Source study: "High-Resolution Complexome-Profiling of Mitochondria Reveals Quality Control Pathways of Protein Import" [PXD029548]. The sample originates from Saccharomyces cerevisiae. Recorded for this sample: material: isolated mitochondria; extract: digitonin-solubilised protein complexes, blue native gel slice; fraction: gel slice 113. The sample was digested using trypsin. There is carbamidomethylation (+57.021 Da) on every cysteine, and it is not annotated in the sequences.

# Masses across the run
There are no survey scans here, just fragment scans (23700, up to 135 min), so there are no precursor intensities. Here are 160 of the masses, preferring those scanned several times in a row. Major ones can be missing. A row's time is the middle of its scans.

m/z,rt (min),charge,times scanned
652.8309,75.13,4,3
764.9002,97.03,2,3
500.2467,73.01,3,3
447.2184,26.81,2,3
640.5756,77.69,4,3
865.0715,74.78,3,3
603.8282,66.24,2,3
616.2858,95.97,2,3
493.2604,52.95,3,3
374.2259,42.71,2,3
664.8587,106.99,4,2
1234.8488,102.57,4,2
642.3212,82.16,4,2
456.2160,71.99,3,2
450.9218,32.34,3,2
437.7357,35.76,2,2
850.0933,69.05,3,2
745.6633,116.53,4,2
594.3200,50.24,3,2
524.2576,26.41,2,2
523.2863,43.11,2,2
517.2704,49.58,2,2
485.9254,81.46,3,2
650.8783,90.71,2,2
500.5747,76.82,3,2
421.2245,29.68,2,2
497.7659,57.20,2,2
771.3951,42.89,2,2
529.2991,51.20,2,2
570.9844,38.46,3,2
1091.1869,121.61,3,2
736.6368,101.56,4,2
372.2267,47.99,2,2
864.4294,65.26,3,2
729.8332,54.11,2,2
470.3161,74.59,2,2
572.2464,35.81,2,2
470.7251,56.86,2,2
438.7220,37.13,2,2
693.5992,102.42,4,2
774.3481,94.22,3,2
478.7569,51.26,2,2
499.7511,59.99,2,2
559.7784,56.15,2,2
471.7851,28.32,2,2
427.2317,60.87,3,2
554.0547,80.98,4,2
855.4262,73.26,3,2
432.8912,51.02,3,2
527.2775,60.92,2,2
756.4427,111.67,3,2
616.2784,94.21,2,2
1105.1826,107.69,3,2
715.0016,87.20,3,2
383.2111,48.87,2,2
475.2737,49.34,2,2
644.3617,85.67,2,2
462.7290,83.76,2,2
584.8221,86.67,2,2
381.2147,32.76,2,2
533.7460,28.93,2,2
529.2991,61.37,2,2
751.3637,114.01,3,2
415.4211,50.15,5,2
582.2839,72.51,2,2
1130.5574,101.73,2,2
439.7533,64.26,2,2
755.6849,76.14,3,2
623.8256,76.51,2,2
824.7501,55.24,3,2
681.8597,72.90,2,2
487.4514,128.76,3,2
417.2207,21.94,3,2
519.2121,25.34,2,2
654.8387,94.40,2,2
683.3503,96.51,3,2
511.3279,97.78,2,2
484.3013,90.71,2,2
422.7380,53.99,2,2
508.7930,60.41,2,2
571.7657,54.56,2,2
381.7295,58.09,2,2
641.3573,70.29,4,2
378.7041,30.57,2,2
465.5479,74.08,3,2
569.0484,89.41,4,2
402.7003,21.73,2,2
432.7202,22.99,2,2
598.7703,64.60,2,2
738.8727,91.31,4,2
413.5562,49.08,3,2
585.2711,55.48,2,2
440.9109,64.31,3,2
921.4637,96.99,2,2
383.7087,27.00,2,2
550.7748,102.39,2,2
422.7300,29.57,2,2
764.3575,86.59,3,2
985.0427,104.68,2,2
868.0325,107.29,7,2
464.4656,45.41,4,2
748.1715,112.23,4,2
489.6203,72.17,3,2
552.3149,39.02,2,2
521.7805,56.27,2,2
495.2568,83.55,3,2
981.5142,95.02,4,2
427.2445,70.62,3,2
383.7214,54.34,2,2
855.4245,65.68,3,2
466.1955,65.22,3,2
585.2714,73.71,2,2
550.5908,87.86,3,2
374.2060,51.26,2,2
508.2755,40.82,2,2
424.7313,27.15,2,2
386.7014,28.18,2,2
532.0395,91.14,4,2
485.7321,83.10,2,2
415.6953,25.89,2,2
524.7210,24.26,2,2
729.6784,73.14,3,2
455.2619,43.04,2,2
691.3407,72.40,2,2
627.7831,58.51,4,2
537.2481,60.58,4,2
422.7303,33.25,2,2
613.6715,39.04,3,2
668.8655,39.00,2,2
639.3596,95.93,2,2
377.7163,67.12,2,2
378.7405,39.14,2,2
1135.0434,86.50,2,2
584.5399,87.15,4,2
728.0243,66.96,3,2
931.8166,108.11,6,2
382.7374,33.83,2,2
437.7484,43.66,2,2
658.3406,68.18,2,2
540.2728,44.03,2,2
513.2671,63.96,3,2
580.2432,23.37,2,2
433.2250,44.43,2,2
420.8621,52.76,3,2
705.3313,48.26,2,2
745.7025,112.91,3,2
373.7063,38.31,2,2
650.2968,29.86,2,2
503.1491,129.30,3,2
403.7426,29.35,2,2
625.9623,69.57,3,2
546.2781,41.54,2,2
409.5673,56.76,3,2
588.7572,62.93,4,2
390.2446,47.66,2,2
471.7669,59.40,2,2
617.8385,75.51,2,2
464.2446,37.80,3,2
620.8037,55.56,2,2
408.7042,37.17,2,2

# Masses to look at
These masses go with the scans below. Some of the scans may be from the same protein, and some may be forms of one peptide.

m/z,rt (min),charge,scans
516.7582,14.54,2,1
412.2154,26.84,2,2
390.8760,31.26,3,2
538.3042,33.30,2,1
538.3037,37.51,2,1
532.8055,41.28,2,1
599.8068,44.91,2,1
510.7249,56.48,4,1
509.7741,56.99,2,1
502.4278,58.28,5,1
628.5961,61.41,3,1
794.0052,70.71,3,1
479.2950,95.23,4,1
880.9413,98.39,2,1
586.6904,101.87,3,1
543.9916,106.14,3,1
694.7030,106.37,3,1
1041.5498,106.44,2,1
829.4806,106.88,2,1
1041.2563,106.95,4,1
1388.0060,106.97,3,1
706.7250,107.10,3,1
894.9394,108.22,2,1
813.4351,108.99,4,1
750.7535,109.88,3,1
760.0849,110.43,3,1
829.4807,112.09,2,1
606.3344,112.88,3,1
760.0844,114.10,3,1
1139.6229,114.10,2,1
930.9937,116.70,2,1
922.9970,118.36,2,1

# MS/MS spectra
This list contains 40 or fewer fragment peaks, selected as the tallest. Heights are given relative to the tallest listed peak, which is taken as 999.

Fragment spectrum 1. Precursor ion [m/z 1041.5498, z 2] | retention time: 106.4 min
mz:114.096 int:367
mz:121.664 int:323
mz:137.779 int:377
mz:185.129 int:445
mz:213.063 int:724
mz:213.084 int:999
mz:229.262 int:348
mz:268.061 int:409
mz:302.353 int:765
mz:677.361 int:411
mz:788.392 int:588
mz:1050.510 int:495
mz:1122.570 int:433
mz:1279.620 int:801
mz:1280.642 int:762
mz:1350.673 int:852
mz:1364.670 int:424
Leading candidate: ALLYSALAGTAYVSYSLYR - 0.90
From: External NADH-ubiquinone oxidoreductase 1, mitochondrial (NDE1, P40215)
What each peak is: 788.392 = y6 | 1050.510 = y8 | 1279.620 = y11 | 1350.673 = y12 | 185.129 = b2

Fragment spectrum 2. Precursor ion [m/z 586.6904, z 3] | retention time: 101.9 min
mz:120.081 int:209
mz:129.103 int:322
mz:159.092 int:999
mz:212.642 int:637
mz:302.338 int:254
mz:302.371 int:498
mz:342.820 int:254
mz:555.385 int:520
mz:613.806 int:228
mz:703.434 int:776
Leading candidate: KTLVILGSGWGSVSLLK - 0.60; none of these - 0.40
From: External NADH-ubiquinone oxidoreductase 1, mitochondrial (NDE1, P40215), if the peptide is right
What each peak is: 703.434 = y7 | 555.385 = b5 | 129.103 = y1-H2O | 159.092 = imm. W

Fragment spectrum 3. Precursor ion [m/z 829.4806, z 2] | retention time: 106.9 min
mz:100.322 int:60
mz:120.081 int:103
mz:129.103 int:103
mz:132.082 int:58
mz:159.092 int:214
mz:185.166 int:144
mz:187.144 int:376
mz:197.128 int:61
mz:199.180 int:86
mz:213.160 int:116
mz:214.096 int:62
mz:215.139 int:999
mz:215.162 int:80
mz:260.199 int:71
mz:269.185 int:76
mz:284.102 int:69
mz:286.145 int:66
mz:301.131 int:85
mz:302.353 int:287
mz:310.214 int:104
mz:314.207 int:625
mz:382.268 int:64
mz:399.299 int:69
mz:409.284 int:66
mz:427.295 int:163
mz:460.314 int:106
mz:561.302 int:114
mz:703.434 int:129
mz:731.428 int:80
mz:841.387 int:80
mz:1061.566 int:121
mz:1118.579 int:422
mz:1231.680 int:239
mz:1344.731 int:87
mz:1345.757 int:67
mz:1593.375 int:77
Leading candidate: TLVILGS[Formyl]GWGSVSLLK - 0.75; TLVILGSGWGS[Formyl]VSLLK - 0.10; none of these - 0.15
From: External NADH-ubiquinone oxidoreductase 1, mitochondrial (NDE1, P40215)
What each peak is, taking the likeliest candidate: 260.199 = y2 | 460.314 = y4 | 703.434 = y7 | 1061.566 = y10 | 1118.579 = y11 | 1231.680 = y12 | 1344.731 = y13 | 215.139 = b2 | 314.207 = b3 | 427.295 = b4 | 129.103 = y1-H2O | 197.128 = b2-H2O | 409.284 = b4-H2O | 187.144 = a2 | 399.299 = a4 | 185.166 = internal-LV-CO | 213.160 = internal-LV | 301.131 = internal-GWG | 159.092 = imm. W

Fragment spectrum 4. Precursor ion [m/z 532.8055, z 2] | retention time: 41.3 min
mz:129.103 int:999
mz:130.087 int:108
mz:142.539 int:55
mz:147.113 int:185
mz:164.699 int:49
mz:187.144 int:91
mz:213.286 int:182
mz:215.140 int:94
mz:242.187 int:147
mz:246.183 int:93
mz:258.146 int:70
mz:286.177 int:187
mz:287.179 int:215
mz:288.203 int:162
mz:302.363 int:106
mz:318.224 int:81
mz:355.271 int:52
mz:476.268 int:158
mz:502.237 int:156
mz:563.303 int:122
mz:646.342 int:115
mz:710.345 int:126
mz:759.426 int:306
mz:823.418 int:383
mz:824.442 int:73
Leading candidate: LKIM[Oxidation]SSIEK - 0.99
From: External NADH-ubiquinone oxidoreductase 1, mitochondrial (NDE1, P40215)
What each peak is: 147.113 = y1 | 476.268 = y4 | 563.303 = y5 | 710.345 = y6 | 823.418 = y7 | 242.187 = b2 | 355.271 = b3 | 129.103 = y1-H2O | 130.087 = y1-NH3 | 258.146 = y2-H2O | 646.342 = y6-CH4SO | 759.426 = y7-CH4SO

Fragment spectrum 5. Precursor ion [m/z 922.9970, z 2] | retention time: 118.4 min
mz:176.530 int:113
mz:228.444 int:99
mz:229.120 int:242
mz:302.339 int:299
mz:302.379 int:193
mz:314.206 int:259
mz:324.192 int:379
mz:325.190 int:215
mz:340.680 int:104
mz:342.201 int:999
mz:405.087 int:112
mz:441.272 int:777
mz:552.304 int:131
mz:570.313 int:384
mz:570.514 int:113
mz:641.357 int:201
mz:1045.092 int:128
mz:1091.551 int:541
Leading candidate: [Formyl]-VTLVEALPNILNMFDK - 0.40; none of these - 0.60
From: External NADH-ubiquinone oxidoreductase 1, mitochondrial (NDE1, P40215), if the peptide is right
What each peak is: 1091.551 = y9 | 229.120 = b2 | 342.201 = b3 | 441.272 = b4 | 570.313 = b5 | 641.357 = b6 | 324.192 = b3-H2O | 552.304 = b5-H2O | 314.206 = a3 | 325.190 = internal-LPN

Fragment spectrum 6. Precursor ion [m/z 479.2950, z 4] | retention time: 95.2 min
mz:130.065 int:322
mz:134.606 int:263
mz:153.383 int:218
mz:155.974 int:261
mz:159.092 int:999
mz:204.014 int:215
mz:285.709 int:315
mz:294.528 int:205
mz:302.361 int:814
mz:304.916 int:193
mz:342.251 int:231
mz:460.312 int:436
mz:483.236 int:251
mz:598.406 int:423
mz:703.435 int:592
Leading candidate: RKTLVILGSGWGSVSLLK - 0.60; none of these - 0.40
From: External NADH-ubiquinone oxidoreductase 1, mitochondrial (NDE1, P40215), if the peptide is right
What each peak is: 460.312 = y4 | 703.435 = y7 | 598.406 = b5 | 159.092 = imm. W

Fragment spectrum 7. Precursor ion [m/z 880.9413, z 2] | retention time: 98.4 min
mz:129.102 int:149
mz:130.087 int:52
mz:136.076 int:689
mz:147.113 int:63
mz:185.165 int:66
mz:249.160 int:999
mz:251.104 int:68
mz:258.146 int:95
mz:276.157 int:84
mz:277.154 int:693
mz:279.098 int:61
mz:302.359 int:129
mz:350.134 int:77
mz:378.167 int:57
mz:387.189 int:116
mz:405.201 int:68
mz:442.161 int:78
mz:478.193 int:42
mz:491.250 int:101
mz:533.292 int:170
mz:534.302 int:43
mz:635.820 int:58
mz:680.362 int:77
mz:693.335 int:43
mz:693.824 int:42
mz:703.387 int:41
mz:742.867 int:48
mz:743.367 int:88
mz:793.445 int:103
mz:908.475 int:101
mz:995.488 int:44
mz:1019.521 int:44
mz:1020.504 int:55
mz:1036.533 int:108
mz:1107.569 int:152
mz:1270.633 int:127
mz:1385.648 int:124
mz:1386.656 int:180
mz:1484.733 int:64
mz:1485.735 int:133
Leading candidate: YLVDYAQDLFKEEK - 0.99
From: External NADH-ubiquinone oxidoreductase 1, mitochondrial (NDE1, P40215)
What each peak is: 147.113 = y1 | 276.157 = y2 | 405.201 = y3 | 533.292 = y4 | 680.362 = y5 | 793.445 = y6 | 908.475 = y7 | 1036.533 = y8 | 1107.569 = y9 | 1270.633 = y10 | 635.820 = y10²⁺ | 1385.648 = y11 | 693.335 = y11²⁺ | 1484.733 = y12 | 742.867 = y12²⁺ | 277.154 = b2 | 491.250 = b4 | 1485.735 = b12 | 743.367 = b12²⁺ | 129.102 = y1-H2O | 130.087 = y1-NH3 | 258.146 = y2-H2O | 387.189 = y3-H2O | 249.160 = a2 | 251.104 = internal-DY-CO | 279.098 = internal-DY | 350.134 = internal-DYA | 378.167 = internal-VDY | 478.193 = internal-DYAQ | 136.076 = imm. Y | 1386.656 = y11 13C

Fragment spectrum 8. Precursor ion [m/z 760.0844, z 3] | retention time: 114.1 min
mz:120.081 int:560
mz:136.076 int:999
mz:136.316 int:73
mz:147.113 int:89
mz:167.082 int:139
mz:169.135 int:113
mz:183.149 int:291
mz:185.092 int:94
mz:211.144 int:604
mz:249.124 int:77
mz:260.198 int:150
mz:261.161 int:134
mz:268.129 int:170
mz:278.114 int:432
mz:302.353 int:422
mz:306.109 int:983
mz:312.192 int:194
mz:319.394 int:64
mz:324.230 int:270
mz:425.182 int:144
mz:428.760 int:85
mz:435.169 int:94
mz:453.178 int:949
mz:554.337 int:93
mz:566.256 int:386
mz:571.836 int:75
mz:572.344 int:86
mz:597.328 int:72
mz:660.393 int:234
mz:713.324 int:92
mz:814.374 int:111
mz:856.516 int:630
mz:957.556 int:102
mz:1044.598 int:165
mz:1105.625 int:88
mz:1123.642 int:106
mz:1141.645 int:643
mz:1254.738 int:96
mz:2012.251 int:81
Leading candidate: [Formyl]-NYFLFTPLLPSTPVGTIELK - 0.90
From: External NADH-ubiquinone oxidoreductase 1, mitochondrial (NDE1, P40215)
What each peak is: 147.113 = y1 | 260.198 = y2 | 660.393 = y6 | 856.516 = y8 | 428.760 = y8²⁺ | 957.556 = y9 | 1044.598 = y10 | 1141.645 = y11 | 1254.738 = y12 | 306.109 = b2 | 453.178 = b3 | 566.256 = b4 | 713.324 = b5 | 814.374 = b6 | 1123.642 = y11-H2O | 435.169 = b3-H2O | 278.114 = a2 | 425.182 = a3 | 167.082 = internal-PS-H2O | 183.149 = internal-PL-CO | 185.092 = internal-PS | 211.144 = internal-PL | 249.124 = internal-FT | 261.161 = internal-FL | 312.192 = internal-TPL | 324.230 = internal-PLL | 597.328 = internal-PVGTIE | 120.081 = imm. F | 136.076 = imm. Y

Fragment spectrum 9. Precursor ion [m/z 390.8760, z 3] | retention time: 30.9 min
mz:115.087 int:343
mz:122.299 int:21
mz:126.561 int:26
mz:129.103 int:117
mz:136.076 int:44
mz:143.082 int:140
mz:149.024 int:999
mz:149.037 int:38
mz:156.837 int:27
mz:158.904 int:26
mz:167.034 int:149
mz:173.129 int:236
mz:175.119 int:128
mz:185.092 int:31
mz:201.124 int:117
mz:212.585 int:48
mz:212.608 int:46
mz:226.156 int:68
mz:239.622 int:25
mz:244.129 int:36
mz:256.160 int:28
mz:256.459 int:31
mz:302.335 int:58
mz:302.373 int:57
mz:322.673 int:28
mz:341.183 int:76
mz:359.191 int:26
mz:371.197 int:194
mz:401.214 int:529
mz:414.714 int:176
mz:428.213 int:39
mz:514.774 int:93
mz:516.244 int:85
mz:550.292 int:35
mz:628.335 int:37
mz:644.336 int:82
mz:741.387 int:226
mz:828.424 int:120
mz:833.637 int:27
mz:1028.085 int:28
Leading candidate: AASLSPKDPER - 0.99
From: External NADH-ubiquinone oxidoreductase 1, mitochondrial (NDE1, P40215)
What each peak is: 175.119 = y1 | 401.214 = y3 | 516.244 = y4 | 644.336 = y5 | 322.673 = y5²⁺ | 741.387 = y6 | 371.197 = y6²⁺ | 828.424 = y7 | 414.714 = y7²⁺ | 514.774 = y9²⁺ | 550.292 = y10²⁺ | 143.082 = b2 | 115.087 = a2 | 173.129 = internal-SL-CO | 185.092 = internal-SP | 201.124 = internal-SL | 226.156 = internal-PK | 244.129 = internal-KD | 341.183 = internal-PKD | 359.191 = internal-ASLS | 428.213 = internal-SPKD

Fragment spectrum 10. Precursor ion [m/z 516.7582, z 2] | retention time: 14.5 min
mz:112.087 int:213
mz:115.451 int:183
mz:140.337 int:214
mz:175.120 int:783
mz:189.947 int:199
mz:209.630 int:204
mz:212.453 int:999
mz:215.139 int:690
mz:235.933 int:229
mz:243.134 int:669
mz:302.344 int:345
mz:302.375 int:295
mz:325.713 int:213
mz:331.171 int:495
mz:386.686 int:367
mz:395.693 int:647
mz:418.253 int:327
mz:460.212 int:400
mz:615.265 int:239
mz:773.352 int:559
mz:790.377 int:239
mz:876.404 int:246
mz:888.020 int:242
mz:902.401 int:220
Leading candidate: LEEQDSRR - 0.99
From: External NADH-ubiquinone oxidoreductase 1, mitochondrial (NDE1, P40215)
What each peak is: 175.120 = y1 | 418.253 = y3 | 331.171 = y5²⁺ | 790.377 = y6 | 395.693 = y6²⁺ | 460.212 = y7²⁺ | 243.134 = b2 | 615.265 = b5 | 773.352 = y6-NH3 | 386.686 = y6-H2O²⁺ | 902.401 = y7-NH3 | 215.139 = a2 | 112.087 = imm. R-NH3

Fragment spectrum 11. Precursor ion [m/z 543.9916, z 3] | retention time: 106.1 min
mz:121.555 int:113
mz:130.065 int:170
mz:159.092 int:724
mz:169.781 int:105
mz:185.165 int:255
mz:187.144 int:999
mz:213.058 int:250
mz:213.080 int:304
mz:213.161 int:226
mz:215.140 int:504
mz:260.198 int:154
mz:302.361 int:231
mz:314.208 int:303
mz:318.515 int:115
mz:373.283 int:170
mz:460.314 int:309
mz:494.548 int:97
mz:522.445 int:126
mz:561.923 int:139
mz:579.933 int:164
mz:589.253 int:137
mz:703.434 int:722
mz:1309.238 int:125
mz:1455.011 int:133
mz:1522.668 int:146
Leading candidate: TLVILGSGWGSVSLLK - 0.90
From: External NADH-ubiquinone oxidoreductase 1, mitochondrial (NDE1, P40215)
What each peak is: 260.198 = y2 | 373.283 = y3 | 187.144 = y3²⁺ | 460.314 = y4 | 703.434 = y7 | 215.140 = b2 | 314.208 = b3 | 185.165 = internal-LV-CO | 213.161 = internal-LV | 159.092 = imm. W

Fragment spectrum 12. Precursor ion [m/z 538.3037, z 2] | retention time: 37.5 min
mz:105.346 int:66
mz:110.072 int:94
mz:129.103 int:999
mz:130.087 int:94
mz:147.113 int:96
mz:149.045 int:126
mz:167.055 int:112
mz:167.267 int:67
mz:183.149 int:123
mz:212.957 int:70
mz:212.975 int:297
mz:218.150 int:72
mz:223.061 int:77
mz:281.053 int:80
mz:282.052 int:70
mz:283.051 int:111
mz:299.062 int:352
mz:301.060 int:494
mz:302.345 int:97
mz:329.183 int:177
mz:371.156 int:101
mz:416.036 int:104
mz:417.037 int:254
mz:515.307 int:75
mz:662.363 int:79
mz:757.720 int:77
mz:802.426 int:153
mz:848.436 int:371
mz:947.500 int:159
Leading candidate: KVDATTIT[Formyl]AK - 0.45; KVDAT[Formyl]TITAK - 0.20; KVDATT[Formyl]ITAK - 0.20
From: External NADH-ubiquinone oxidoreductase 1, mitochondrial (NDE1, P40215)
What each peak is, taking the likeliest candidate: 147.113 = y1 | 218.150 = y2 | 848.436 = y8 | 947.500 = y9 | 129.103 = y1-H2O | 130.087 = y1-NH3 | 329.183 = y3-H2O

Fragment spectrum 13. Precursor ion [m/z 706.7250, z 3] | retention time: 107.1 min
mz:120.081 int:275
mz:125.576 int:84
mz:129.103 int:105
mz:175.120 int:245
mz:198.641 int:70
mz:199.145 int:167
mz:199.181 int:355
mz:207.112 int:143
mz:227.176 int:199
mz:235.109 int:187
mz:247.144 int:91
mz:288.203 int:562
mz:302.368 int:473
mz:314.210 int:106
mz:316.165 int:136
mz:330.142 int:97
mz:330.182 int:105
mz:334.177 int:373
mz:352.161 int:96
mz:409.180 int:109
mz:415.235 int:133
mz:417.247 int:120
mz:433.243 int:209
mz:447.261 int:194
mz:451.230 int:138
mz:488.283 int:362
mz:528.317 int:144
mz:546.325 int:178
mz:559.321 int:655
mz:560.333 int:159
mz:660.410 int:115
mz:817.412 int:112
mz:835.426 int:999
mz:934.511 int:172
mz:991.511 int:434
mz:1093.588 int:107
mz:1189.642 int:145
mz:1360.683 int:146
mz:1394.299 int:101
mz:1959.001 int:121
Leading candidate: LLSFVVVGGGPTGVEFAAELR - 0.99
From: External NADH-ubiquinone oxidoreductase 1, mitochondrial (NDE1, P40215)
What each peak is: 175.120 = y1 | 288.203 = y2 | 417.247 = y3 | 488.283 = y4 | 559.321 = y5 | 835.426 = y7 | 934.511 = y8 | 991.511 = y9 | 1189.642 = y11 | 1360.683 = y14 | 227.176 = b2 | 314.210 = b3 | 817.412 = y7-H2O | 199.181 = a2 | 199.145 = internal-VV | 207.112 = internal-SF-CO | 235.109 = internal-SF | 247.144 = internal-FV | 316.165 = internal-SFV-H2O | 334.177 = internal-SFV | 433.243 = internal-SFVV | 447.261 = internal-LSFV | 120.081 = imm. F

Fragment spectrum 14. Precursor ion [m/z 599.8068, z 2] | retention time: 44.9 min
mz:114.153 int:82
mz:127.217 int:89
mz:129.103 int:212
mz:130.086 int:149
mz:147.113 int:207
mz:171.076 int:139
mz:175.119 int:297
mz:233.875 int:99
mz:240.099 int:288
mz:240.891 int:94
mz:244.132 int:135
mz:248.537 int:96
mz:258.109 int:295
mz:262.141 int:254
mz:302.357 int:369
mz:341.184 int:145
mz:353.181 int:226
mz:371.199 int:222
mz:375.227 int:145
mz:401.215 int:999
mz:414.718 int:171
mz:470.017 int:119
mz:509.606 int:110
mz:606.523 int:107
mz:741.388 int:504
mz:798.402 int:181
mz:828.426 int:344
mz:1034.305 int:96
Compared with scan 9, the neutral mass is about 27.99 Da heavier. The peaks in common include scan 9's y1, y3, y6, y7 and y7²⁺. Moved by the same mass: that scan's b2 to 171.076.
Leading candidate: [Formyl]-AASLSPKDPER - 0.85; none of these - 0.15
From: External NADH-ubiquinone oxidoreductase 1, mitochondrial (NDE1, P40215)
What each peak is: 175.119 = y1 | 401.215 = y3 | 741.388 = y6 | 828.426 = y7 | 414.718 = y7²⁺ | 171.076 = b2 | 258.109 = b3 | 371.199 = b4 | 798.402 = b8 | 240.099 = b3-H2O | 353.181 = b4-H2O | 244.132 = internal-KD | 341.184 = internal-PKD

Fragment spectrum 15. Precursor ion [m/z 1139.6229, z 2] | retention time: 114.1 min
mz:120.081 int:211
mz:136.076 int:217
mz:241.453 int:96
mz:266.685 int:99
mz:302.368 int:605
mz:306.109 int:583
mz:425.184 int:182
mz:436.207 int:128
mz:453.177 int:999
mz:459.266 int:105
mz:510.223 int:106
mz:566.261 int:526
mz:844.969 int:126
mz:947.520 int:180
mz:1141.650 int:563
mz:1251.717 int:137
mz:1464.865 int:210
Leading candidate: [Formyl]-NYFLFTPLLPSTPVGTIELK - 0.40; none of these - 0.60
From: External NADH-ubiquinone oxidoreductase 1, mitochondrial (NDE1, P40215), if the peptide is right
What each peak is: 1141.650 = y11 | 1464.865 = y14 | 306.109 = b2 | 453.177 = b3 | 566.261 = b4 | 425.184 = a3 | 120.081 = imm. F | 136.076 = imm. Y

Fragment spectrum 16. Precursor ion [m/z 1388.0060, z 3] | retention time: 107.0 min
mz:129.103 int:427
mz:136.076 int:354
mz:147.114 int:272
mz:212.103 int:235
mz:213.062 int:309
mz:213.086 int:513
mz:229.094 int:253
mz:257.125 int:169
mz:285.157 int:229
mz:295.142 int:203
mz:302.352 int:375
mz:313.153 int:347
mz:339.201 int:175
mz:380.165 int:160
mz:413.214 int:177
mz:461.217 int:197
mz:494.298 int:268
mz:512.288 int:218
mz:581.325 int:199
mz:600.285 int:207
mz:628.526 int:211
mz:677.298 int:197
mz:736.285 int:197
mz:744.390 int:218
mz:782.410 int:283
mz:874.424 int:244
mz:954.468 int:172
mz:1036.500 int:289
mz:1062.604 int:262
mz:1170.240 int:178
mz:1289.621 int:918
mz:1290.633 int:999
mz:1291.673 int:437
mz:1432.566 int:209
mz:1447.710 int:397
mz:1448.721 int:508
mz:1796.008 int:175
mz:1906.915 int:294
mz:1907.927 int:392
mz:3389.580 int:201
Leading candidate: NNDYDLDLKYDYLVVGVGAQPNTFGTPGVYEYSSFLK - 0.90
From: External NADH-ubiquinone oxidoreductase 1, mitochondrial (NDE1, P40215)
What each peak is: 147.114 = y1 | 494.298 = y4 | 581.325 = y5 | 744.390 = y6 | 1036.500 = y8 | 1289.621 = y11 | 1447.710 = y13 | 1906.915 = y17 | 229.094 = b2 | 129.103 = y1-H2O | 257.125 = internal-GAQ | 285.157 = internal-GVGA | 295.142 = internal-PNT-H2O | 313.153 = internal-PNT | 136.076 = imm. Y | 1290.633 = y11 13C | 1448.721 = y13 13C | 1907.927 = y17 13C

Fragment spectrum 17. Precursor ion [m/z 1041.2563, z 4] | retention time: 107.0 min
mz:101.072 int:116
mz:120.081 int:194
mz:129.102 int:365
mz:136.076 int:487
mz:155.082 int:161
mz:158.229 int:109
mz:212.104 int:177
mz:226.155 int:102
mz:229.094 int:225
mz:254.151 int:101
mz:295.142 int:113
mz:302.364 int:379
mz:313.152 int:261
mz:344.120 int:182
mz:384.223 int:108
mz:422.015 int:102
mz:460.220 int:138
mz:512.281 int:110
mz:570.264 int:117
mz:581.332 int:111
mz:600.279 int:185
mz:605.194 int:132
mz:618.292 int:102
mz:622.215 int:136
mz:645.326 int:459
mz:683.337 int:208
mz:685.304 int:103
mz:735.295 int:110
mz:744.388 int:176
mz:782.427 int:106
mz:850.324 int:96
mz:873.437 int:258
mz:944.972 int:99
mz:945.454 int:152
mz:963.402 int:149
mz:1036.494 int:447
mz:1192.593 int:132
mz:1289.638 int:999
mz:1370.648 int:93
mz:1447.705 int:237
Same neutral mass as scan 16, in a different charge state and at about the same time. Shared peaks include that scan's b2, y5, y6, y8, y11 and y13.
Leading candidate: NNDYDLDLKYDYLVVGVGAQPNTFGTPGVYEYSSFLK - 0.90
From: External NADH-ubiquinone oxidoreductase 1, mitochondrial (NDE1, P40215)
What each peak is: 581.332 = y5 | 744.388 = y6 | 873.437 = y7 | 1036.494 = y8 | 1192.593 = y10 | 1289.638 = y11 | 645.326 = y11²⁺ | 1447.705 = y13 | 229.094 = b2 | 344.120 = b3 | 622.215 = b5 | 735.295 = b6 | 850.324 = b7 | 963.402 = b8 | 685.304 = b11²⁺ | 129.102 = y1-H2O | 944.972 = y17-H2O²⁺ | 945.454 = y17-NH3²⁺ | 605.194 = b5-NH3 | 155.082 = internal-PG | 212.104 = internal-PN | 254.151 = internal-PGV | 295.142 = internal-PNT-H2O | 313.152 = internal-PNT | 460.220 = internal-PNTF | 618.292 = internal-PNTFGT | 101.072 = imm. Q | 120.081 = imm. F | 136.076 = imm. Y

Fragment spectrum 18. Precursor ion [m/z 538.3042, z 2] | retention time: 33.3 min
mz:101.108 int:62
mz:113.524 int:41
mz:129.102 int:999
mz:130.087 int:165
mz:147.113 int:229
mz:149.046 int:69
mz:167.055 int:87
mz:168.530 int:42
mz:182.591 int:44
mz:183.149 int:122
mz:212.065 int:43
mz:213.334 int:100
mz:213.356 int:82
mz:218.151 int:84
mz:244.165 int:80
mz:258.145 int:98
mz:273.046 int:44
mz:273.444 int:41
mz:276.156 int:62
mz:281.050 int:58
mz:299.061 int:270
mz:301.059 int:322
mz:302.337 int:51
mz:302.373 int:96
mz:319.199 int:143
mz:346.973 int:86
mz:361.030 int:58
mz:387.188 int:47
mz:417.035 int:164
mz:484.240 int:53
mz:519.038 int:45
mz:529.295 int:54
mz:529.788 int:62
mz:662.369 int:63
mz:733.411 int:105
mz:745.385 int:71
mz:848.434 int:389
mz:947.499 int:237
Leading candidate: KVDATT[Formyl]ITAK - 0.45; KVDAT[Formyl]TITAK - 0.40; none of these - 0.15
From: External NADH-ubiquinone oxidoreductase 1, mitochondrial (NDE1, P40215)
What each peak is, taking the likeliest candidate: 147.113 = y1 | 218.151 = y2 | 319.199 = y3 | 662.369 = y6 | 733.411 = y7 | 848.434 = y8 | 947.499 = y9 | 258.145 = b5²⁺ | 129.102 = y1-H2O | 130.087 = y1-NH3 | 101.108 = a1 | 529.295 = precursor-H2O²⁺ | 529.788 = precursor-NH3²⁺ | 387.188 = internal-VDAT

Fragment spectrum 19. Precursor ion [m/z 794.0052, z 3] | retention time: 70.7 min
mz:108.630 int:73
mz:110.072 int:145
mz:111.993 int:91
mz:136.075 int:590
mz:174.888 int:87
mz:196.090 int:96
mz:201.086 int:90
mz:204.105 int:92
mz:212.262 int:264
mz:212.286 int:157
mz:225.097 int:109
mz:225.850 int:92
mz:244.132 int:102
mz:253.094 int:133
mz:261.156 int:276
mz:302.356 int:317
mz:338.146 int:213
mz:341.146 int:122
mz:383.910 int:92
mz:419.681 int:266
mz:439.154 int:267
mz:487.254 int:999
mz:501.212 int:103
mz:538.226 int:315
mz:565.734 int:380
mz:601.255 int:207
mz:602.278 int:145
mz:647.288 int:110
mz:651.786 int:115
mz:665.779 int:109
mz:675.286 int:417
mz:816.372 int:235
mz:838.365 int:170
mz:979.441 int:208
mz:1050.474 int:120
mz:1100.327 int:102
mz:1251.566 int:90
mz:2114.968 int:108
Leading candidate: [Formyl]-SHGEVHYYEAEAYDVDPENK - 0.85; none of these - 0.15
From: External NADH-ubiquinone oxidoreductase 1, mitochondrial (NDE1, P40215)
What each peak is: 261.156 = y2 | 487.254 = y4 | 244.132 = y4²⁺ | 602.278 = y5 | 816.372 = y7 | 979.441 = y8 | 1050.474 = y9 | 253.094 = b2 | 439.154 = b4 | 538.226 = b5 | 675.286 = b6 | 338.146 = b6²⁺ | 419.681 = b7²⁺ | 501.212 = b8²⁺ | 565.734 = b9²⁺ | 601.255 = b10²⁺ | 665.779 = b11²⁺ | 225.097 = a2 | 647.288 = a6 | 201.086 = internal-EA | 341.146 = internal-PEN | 110.072 = imm. H | 136.075 = imm. Y

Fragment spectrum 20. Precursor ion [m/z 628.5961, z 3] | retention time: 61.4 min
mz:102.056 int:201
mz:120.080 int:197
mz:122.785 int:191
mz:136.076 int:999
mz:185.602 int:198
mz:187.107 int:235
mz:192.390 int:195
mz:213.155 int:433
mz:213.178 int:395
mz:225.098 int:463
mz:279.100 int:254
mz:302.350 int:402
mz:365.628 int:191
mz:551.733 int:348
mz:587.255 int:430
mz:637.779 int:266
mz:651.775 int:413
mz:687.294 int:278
Leading candidate: SHGEVHYYEAEAYDVD - 0.90
From: External NADH-ubiquinone oxidoreductase 1, mitochondrial (NDE1, P40215)
What each peak is: 225.098 = b2 | 551.733 = b9²⁺ | 587.255 = b10²⁺ | 651.775 = b11²⁺ | 687.294 = b12²⁺ | 279.100 = internal-YD | 102.056 = imm. E | 136.076 = imm. Y

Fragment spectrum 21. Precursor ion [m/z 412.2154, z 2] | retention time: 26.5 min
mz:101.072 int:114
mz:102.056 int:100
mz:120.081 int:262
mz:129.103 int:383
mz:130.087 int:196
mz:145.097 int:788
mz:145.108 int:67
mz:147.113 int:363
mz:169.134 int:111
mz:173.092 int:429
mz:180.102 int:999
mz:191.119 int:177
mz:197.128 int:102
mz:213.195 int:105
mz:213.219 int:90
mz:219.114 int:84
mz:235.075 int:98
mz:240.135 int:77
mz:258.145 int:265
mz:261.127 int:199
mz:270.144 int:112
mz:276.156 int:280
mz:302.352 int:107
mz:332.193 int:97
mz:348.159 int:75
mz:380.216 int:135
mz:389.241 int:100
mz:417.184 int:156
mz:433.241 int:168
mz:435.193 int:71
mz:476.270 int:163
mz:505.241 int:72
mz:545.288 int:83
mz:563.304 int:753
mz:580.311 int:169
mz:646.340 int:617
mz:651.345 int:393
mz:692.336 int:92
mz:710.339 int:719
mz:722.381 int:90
Compared with scan 4, this peptide measures about 241.18 Da lighter. Recurring here: scan 4's y1, y4, y5 and y6.
Leading candidate: IM[Oxidation]SSIEK - 0.99
From: External NADH-ubiquinone oxidoreductase 1, mitochondrial (NDE1, P40215)
What each peak is: 147.113 = y1 | 276.156 = y2 | 389.241 = y3 | 476.270 = y4 | 563.304 = y5 | 710.339 = y6 | 261.127 = b2 | 348.159 = b3 | 435.193 = b4 | 129.103 = y1-H2O | 130.087 = y1-NH3 | 258.145 = y2-H2O | 646.340 = y6-CH4SO | 692.336 = y6-H2O | 197.128 = b2-CH4SO | 417.184 = b4-H2O | 380.216 = precursor-CH4SO²⁺ | 102.056 = imm. E

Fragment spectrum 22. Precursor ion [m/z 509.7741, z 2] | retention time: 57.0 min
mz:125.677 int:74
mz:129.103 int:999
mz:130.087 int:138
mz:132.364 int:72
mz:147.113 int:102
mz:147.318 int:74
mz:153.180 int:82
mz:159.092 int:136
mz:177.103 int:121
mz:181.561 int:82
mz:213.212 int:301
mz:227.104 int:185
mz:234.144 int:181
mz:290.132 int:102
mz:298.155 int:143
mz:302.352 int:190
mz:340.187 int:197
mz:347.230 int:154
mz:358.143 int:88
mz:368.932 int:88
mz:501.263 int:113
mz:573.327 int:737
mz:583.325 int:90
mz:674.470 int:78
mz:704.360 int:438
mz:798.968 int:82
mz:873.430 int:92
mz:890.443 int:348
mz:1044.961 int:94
Leading candidate: KWMPELSK - 0.99
From: External NADH-ubiquinone oxidoreductase 1, mitochondrial (NDE1, P40215)
What each peak is: 147.113 = y1 | 234.144 = y2 | 347.230 = y3 | 573.327 = y5 | 704.360 = y6 | 890.443 = y7 | 129.103 = y1-H2O | 130.087 = y1-NH3 | 873.430 = y7-NH3 | 298.155 = b2-NH3 | 501.263 = precursor-NH3²⁺ | 227.104 = internal-PE | 340.187 = internal-PEL | 358.143 = internal-MPE | 159.092 = imm. W

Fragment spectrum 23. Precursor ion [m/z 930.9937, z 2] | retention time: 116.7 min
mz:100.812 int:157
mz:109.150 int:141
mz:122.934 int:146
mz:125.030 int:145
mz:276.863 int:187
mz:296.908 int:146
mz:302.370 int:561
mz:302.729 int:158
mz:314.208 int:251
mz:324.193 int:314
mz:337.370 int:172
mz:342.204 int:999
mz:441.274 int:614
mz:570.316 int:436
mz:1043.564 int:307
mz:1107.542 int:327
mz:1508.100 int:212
Leading candidate: [Formyl]-VTLVEALPNILNM[Oxidation]FDK - 0.40; none of these - 0.60
From: External NADH-ubiquinone oxidoreductase 1, mitochondrial (NDE1, P40215), if the peptide is right
What each peak is: 1107.542 = y9 | 342.204 = b3 | 441.274 = b4 | 570.316 = b5 | 324.193 = b3-H2O | 314.208 = a3

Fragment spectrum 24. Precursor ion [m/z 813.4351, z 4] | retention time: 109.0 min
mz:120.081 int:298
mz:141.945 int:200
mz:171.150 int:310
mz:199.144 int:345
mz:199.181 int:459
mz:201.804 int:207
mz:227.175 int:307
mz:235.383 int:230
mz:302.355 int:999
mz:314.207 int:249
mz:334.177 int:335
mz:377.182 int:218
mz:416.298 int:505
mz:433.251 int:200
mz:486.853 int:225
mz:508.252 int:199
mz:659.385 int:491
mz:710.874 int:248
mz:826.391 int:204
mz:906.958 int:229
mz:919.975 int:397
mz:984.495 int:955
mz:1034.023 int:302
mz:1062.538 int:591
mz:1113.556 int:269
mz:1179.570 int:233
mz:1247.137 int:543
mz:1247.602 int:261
Leading candidate: LLSFVVVGGGPTGVEFAAELRDYVDQDLRK - 0.90
From: External NADH-ubiquinone oxidoreductase 1, mitochondrial (NDE1, P40215)
What each peak is: 416.298 = y3 | 659.385 = y5 | 710.874 = y11²⁺ | 919.975 = y15²⁺ | 984.495 = y16²⁺ | 1034.023 = y17²⁺ | 1062.538 = y18²⁺ | 227.175 = b2 | 314.207 = b3 | 199.181 = a2 | 171.150 = internal-VV-CO | 199.144 = internal-VV | 334.177 = internal-SFV | 120.081 = imm. F

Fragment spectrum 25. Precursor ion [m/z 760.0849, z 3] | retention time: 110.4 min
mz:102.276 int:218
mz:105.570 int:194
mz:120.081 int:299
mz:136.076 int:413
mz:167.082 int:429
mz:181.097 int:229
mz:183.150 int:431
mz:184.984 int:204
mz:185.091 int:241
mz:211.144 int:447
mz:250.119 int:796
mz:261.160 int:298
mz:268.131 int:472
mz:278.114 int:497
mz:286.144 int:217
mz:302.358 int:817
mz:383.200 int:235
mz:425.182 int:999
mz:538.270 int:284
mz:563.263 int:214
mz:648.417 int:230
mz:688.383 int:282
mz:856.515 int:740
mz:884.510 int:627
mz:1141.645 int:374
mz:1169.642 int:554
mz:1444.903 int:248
Leading candidate: NYFLFTPLLPSTPVGT[Formyl]IELK - 0.30; none of these - 0.70
From: External NADH-ubiquinone oxidoreductase 1, mitochondrial (NDE1, P40215), if the peptide is right
What each peak is: 688.383 = y6 | 884.510 = y8 | 1169.642 = y11 | 278.114 = b2 | 425.182 = b3 | 538.270 = b4 | 250.119 = a2 | 167.082 = internal-PS-H2O | 183.150 = internal-PL-CO | 185.091 = internal-PS | 211.144 = internal-PL | 261.160 = internal-FL | 120.081 = imm. F | 136.076 = imm. Y

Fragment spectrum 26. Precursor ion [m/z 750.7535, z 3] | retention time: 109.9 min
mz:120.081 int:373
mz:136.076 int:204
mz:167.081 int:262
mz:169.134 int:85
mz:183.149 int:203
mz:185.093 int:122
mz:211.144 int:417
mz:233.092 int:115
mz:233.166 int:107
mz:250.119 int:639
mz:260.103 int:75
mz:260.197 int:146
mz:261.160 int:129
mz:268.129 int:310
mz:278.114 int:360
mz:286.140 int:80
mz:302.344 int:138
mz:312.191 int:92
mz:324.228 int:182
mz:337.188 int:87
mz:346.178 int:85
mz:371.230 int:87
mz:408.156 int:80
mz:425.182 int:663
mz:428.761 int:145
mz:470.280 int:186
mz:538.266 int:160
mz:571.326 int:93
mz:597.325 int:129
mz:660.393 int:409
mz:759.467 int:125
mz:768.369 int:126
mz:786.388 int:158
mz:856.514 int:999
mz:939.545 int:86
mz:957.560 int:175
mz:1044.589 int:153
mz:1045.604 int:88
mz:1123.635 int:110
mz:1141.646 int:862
Relative to scan 8, the neutral mass is about 27.99 Da lighter. Recurring here: that scan's y2, y6, y8, y8²⁺, y9, y10 and y11. Shifted by that mass: scan 8's b2 to 278.114, b3 to 425.182, b4 to 538.266, b6 to 786.388.
Leading candidate: NYFLFTPLLPSTPVGTIELK - 0.99
From: External NADH-ubiquinone oxidoreductase 1, mitochondrial (NDE1, P40215)
What each peak is: 260.197 = y2 | 660.393 = y6 | 759.467 = y7 | 856.514 = y8 | 428.761 = y8²⁺ | 957.560 = y9 | 1044.589 = y10 | 1141.646 = y11 | 571.326 = y11²⁺ | 278.114 = b2 | 425.182 = b3 | 538.266 = b4 | 786.388 = b6 | 371.230 = y3-H2O | 939.545 = y9-H2O | 470.280 = y9-H2O²⁺ | 1123.635 = y11-H2O | 260.103 = b2-H2O | 408.156 = b3-NH3 | 768.369 = b6-H2O | 250.119 = a2 | 167.081 = internal-PS-H2O | 183.149 = internal-PL-CO | 185.093 = internal-PS | 211.144 = internal-PL | 233.166 = internal-FL-CO | 261.160 = internal-FL | 268.129 = internal-PST-H2O | 286.140 = internal-PST | 312.191 = internal-TPL | 324.228 = internal-PLL | 346.178 = internal-FTP | 597.325 = internal-PVGTIE | 120.081 = imm. F | 136.076 = imm. Y

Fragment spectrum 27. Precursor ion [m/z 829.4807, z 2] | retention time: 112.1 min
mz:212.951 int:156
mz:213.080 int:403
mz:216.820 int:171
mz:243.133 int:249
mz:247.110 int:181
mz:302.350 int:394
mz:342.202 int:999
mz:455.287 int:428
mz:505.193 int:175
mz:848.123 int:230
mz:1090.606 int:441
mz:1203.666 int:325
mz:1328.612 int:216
Leading candidate: [Formyl]-TLVILGSGWGSVSLLK - 0.40; none of these - 0.60
From: External NADH-ubiquinone oxidoreductase 1, mitochondrial (NDE1, P40215), if the peptide is right
What each peak is: 1203.666 = y12 | 243.133 = b2 | 342.202 = b3 | 455.287 = b4

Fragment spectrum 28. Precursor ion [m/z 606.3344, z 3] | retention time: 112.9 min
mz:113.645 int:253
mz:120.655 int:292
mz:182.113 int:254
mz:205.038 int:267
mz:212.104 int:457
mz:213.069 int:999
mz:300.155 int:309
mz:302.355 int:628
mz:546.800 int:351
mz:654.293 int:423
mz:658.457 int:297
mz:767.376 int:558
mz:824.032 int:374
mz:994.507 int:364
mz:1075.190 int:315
Leading candidate: VTLVEALPNILNMFDK - 0.60; none of these - 0.40
From: External NADH-ubiquinone oxidoreductase 1, mitochondrial (NDE1, P40215), if the peptide is right
What each peak is: 654.293 = y5 | 767.376 = y6 | 994.507 = y8 | 300.155 = internal-VEA

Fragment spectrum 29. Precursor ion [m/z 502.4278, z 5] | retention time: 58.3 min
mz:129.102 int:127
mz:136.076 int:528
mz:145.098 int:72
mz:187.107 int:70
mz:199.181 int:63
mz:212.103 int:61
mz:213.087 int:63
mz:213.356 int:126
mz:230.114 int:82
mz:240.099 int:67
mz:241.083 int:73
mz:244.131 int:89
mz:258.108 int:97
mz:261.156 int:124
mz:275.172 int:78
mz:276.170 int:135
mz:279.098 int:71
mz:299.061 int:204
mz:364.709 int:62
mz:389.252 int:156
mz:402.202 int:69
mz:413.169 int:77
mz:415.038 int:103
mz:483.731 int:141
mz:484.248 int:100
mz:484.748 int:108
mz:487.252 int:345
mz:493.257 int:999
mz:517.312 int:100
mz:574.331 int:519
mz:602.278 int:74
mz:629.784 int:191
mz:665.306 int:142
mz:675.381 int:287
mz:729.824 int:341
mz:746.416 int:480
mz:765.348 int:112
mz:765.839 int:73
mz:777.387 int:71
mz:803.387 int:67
Compared with scan 19, this peptide measures about 128.11 Da heavier. The peaks in common include that scan's y2, y4, y4²⁺ and y5. Moved by the same mass, divided by the ion's charge: scan 19's b6 to 803.387 (b7 here), b6²⁺ to 402.202 (b7²⁺ here), b7²⁺ to 483.731 (b8²⁺ here), b9²⁺ to 629.784 (b10²⁺ here), b10²⁺ to 665.306 (b11²⁺ here).
Leading candidate: RSHGEVHYYEAEAYDVDPENK - 0.90
From: External NADH-ubiquinone oxidoreductase 1, mitochondrial (NDE1, P40215)
What each peak is: 261.156 = y2 | 487.252 = y4 | 244.131 = y4²⁺ | 602.278 = y5 | 803.387 = b7 | 402.202 = b7²⁺ | 483.731 = b8²⁺ | 629.784 = b10²⁺ | 665.306 = b11²⁺ | 729.824 = b12²⁺ | 765.348 = b13²⁺ | 129.102 = y1-H2O | 136.076 = imm. Y

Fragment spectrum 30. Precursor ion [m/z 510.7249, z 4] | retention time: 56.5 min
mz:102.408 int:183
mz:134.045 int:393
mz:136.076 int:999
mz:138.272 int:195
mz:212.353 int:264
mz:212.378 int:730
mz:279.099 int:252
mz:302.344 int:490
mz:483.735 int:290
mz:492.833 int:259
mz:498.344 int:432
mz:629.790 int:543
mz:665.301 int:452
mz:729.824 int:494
Compared with scan 20, this peptide measures about 156.10 Da heavier. Moved by the same mass, divided by the ion's charge: that scan's b9²⁺ to 629.790 (b10²⁺ here), b10²⁺ to 665.301 (b11²⁺ here), b11²⁺ to 729.824 (b12²⁺ here).
Leading candidate: RSHGEVHYYEAEAYDVD - 0.85; none of these - 0.15
From: External NADH-ubiquinone oxidoreductase 1, mitochondrial (NDE1, P40215)
What each peak is: 134.045 = y1 | 483.735 = b8²⁺ | 629.790 = b10²⁺ | 665.301 = b11²⁺ | 729.824 = b12²⁺ | 279.099 = internal-YD | 136.076 = imm. Y

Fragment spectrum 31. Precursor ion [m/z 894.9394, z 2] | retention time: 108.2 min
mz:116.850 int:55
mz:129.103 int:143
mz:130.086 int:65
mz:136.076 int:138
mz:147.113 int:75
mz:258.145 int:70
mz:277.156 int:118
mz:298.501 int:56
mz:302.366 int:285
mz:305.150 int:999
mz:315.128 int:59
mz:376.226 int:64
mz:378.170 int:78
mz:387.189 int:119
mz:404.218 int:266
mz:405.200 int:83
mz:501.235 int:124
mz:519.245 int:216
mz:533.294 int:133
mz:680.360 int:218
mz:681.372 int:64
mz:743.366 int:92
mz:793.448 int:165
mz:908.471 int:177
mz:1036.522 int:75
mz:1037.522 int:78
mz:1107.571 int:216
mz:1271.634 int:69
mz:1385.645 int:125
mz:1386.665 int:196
Compared with scan 7, the neutral mass is about 28.00 Da heavier. Recurring here: that scan's y3, y4, y5, y6, y7, y8, y9 and y11. Moved by the same mass: that scan's b2 to 305.150, b4 to 519.245.
Leading candidate: [Formyl]-YLVDYAQDLFKEEK - 0.85; none of these - 0.15
From: External NADH-ubiquinone oxidoreductase 1, mitochondrial (NDE1, P40215)
What each peak is: 147.113 = y1 | 405.200 = y3 | 533.294 = y4 | 680.360 = y5 | 793.448 = y6 | 908.471 = y7 | 1036.522 = y8 | 1107.571 = y9 | 1385.645 = y11 | 305.150 = b2 | 404.218 = b3 | 519.245 = b4 | 129.103 = y1-H2O | 130.086 = y1-NH3 | 258.145 = y2-H2O | 387.189 = y3-H2O | 501.235 = b4-H2O | 277.156 = a2 | 376.226 = a3 | 315.128 = internal-AQD | 136.076 = imm. Y | 1037.522 = y8 13C

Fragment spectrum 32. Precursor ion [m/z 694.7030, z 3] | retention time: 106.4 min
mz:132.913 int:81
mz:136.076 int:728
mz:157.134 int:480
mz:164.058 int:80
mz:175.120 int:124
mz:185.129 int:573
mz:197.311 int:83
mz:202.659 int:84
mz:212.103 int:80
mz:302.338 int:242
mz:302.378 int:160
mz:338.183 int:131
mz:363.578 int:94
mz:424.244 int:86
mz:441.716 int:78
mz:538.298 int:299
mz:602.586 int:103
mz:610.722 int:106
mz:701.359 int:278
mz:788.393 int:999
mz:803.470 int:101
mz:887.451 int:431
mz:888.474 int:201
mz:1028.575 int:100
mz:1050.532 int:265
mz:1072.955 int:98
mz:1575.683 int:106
The same neutral mass as scan 1, in a different charge state and at about the same time. The peaks in common include that scan's b2, y6 and y8.
Leading candidate: ALLYSALAGTAYVSYSLYR - 0.99
From: External NADH-ubiquinone oxidoreductase 1, mitochondrial (NDE1, P40215)
What each peak is: 175.120 = y1 | 338.183 = y2 | 538.298 = y4 | 701.359 = y5 | 788.393 = y6 | 887.451 = y7 | 1050.532 = y8 | 185.129 = b2 | 803.470 = b8 | 157.134 = a2 | 136.076 = imm. Y

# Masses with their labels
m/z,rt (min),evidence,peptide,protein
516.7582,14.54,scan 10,LEEQDSRR,NDE1
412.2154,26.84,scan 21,IM[Oxidation]SSIEK,NDE1
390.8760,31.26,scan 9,AASLSPKDPER,NDE1
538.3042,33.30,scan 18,KVDATT[Formyl]ITAK (site uncertain),NDE1
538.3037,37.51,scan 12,KVDATTIT[Formyl]AK (site uncertain),NDE1
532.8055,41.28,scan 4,LKIM[Oxidation]SSIEK,NDE1
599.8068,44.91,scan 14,[Formyl]-AASLSPKDPER,NDE1
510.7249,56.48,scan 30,RSHGEVHYYEAEAYDVD,NDE1
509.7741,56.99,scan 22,KWMPELSK,NDE1
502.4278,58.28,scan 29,RSHGEVHYYEAEAYDVDPENK,NDE1
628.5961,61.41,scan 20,SHGEVHYYEAEAYDVD,NDE1
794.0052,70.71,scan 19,[Formyl]-SHGEVHYYEAEAYDVDPENK,NDE1
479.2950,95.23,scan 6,RKTLVILGSGWGSVSLLK (uncertain),"NDE1, if the peptide is right"
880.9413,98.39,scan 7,YLVDYAQDLFKEEK,NDE1
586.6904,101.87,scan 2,KTLVILGSGWGSVSLLK (uncertain),"NDE1, if the peptide is right"
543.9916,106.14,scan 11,TLVILGSGWGSVSLLK,NDE1
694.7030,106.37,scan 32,ALLYSALAGTAYVSYSLYR,NDE1
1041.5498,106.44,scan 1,ALLYSALAGTAYVSYSLYR,NDE1
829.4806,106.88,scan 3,TLVILGS[Formyl]GWGSVSLLK (site uncertain),NDE1
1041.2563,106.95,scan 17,NNDYDLDLKYDYLVVGVGAQPNTFGTPGVYEYSSFLK,NDE1
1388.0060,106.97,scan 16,NNDYDLDLKYDYLVVGVGAQPNTFGTPGVYEYSSFLK,NDE1
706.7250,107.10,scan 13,LLSFVVVGGGPTGVEFAAELR,NDE1
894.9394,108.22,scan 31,[Formyl]-YLVDYAQDLFKEEK,NDE1
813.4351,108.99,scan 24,LLSFVVVGGGPTGVEFAAELRDYVDQDLRK,NDE1
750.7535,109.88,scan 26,NYFLFTPLLPSTPVGTIELK,NDE1
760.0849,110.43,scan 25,NYFLFTPLLPSTPVGT[Formyl]IELK (only a guess),"NDE1, if the peptide is right"
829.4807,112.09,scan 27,[Formyl]-TLVILGSGWGSVSLLK (only a guess),"NDE1, if the peptide is right"
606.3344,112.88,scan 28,VTLVEALPNILNMFDK (uncertain),"NDE1, if the peptide is right"
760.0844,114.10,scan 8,[Formyl]-NYFLFTPLLPSTPVGTIELK,NDE1
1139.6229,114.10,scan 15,[Formyl]-NYFLFTPLLPSTPVGTIELK (only a guess),"NDE1, if the peptide is right"
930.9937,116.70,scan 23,[Formyl]-VTLVEALPNILNM[Oxidation]FDK (only a guess),"NDE1, if the peptide is right"
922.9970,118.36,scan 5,[Formyl]-VTLVEALPNILNMFDK (only a guess),"NDE1, if the peptide is right"

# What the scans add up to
- Scans 1, 3, 4, 7, 8, 9, 10, 11, 12, 13, 14, 16, 17, 18, 19, 20, 21, 22, 24, 26, 29, 30, 31 and 32: 17 peptides of External NADH-ubiquinone oxidoreductase 1, mitochondrial (NDE1, P40215). These scans cover residues 74-92, 114-129, 145-164, 176-196, 206-242, 252-271, 274-310, 330-343, 354-363 and 396-403 of its 560 residues. Scans 2, 5, 6, 15, 23, 25, 27 and 28 may belong here too.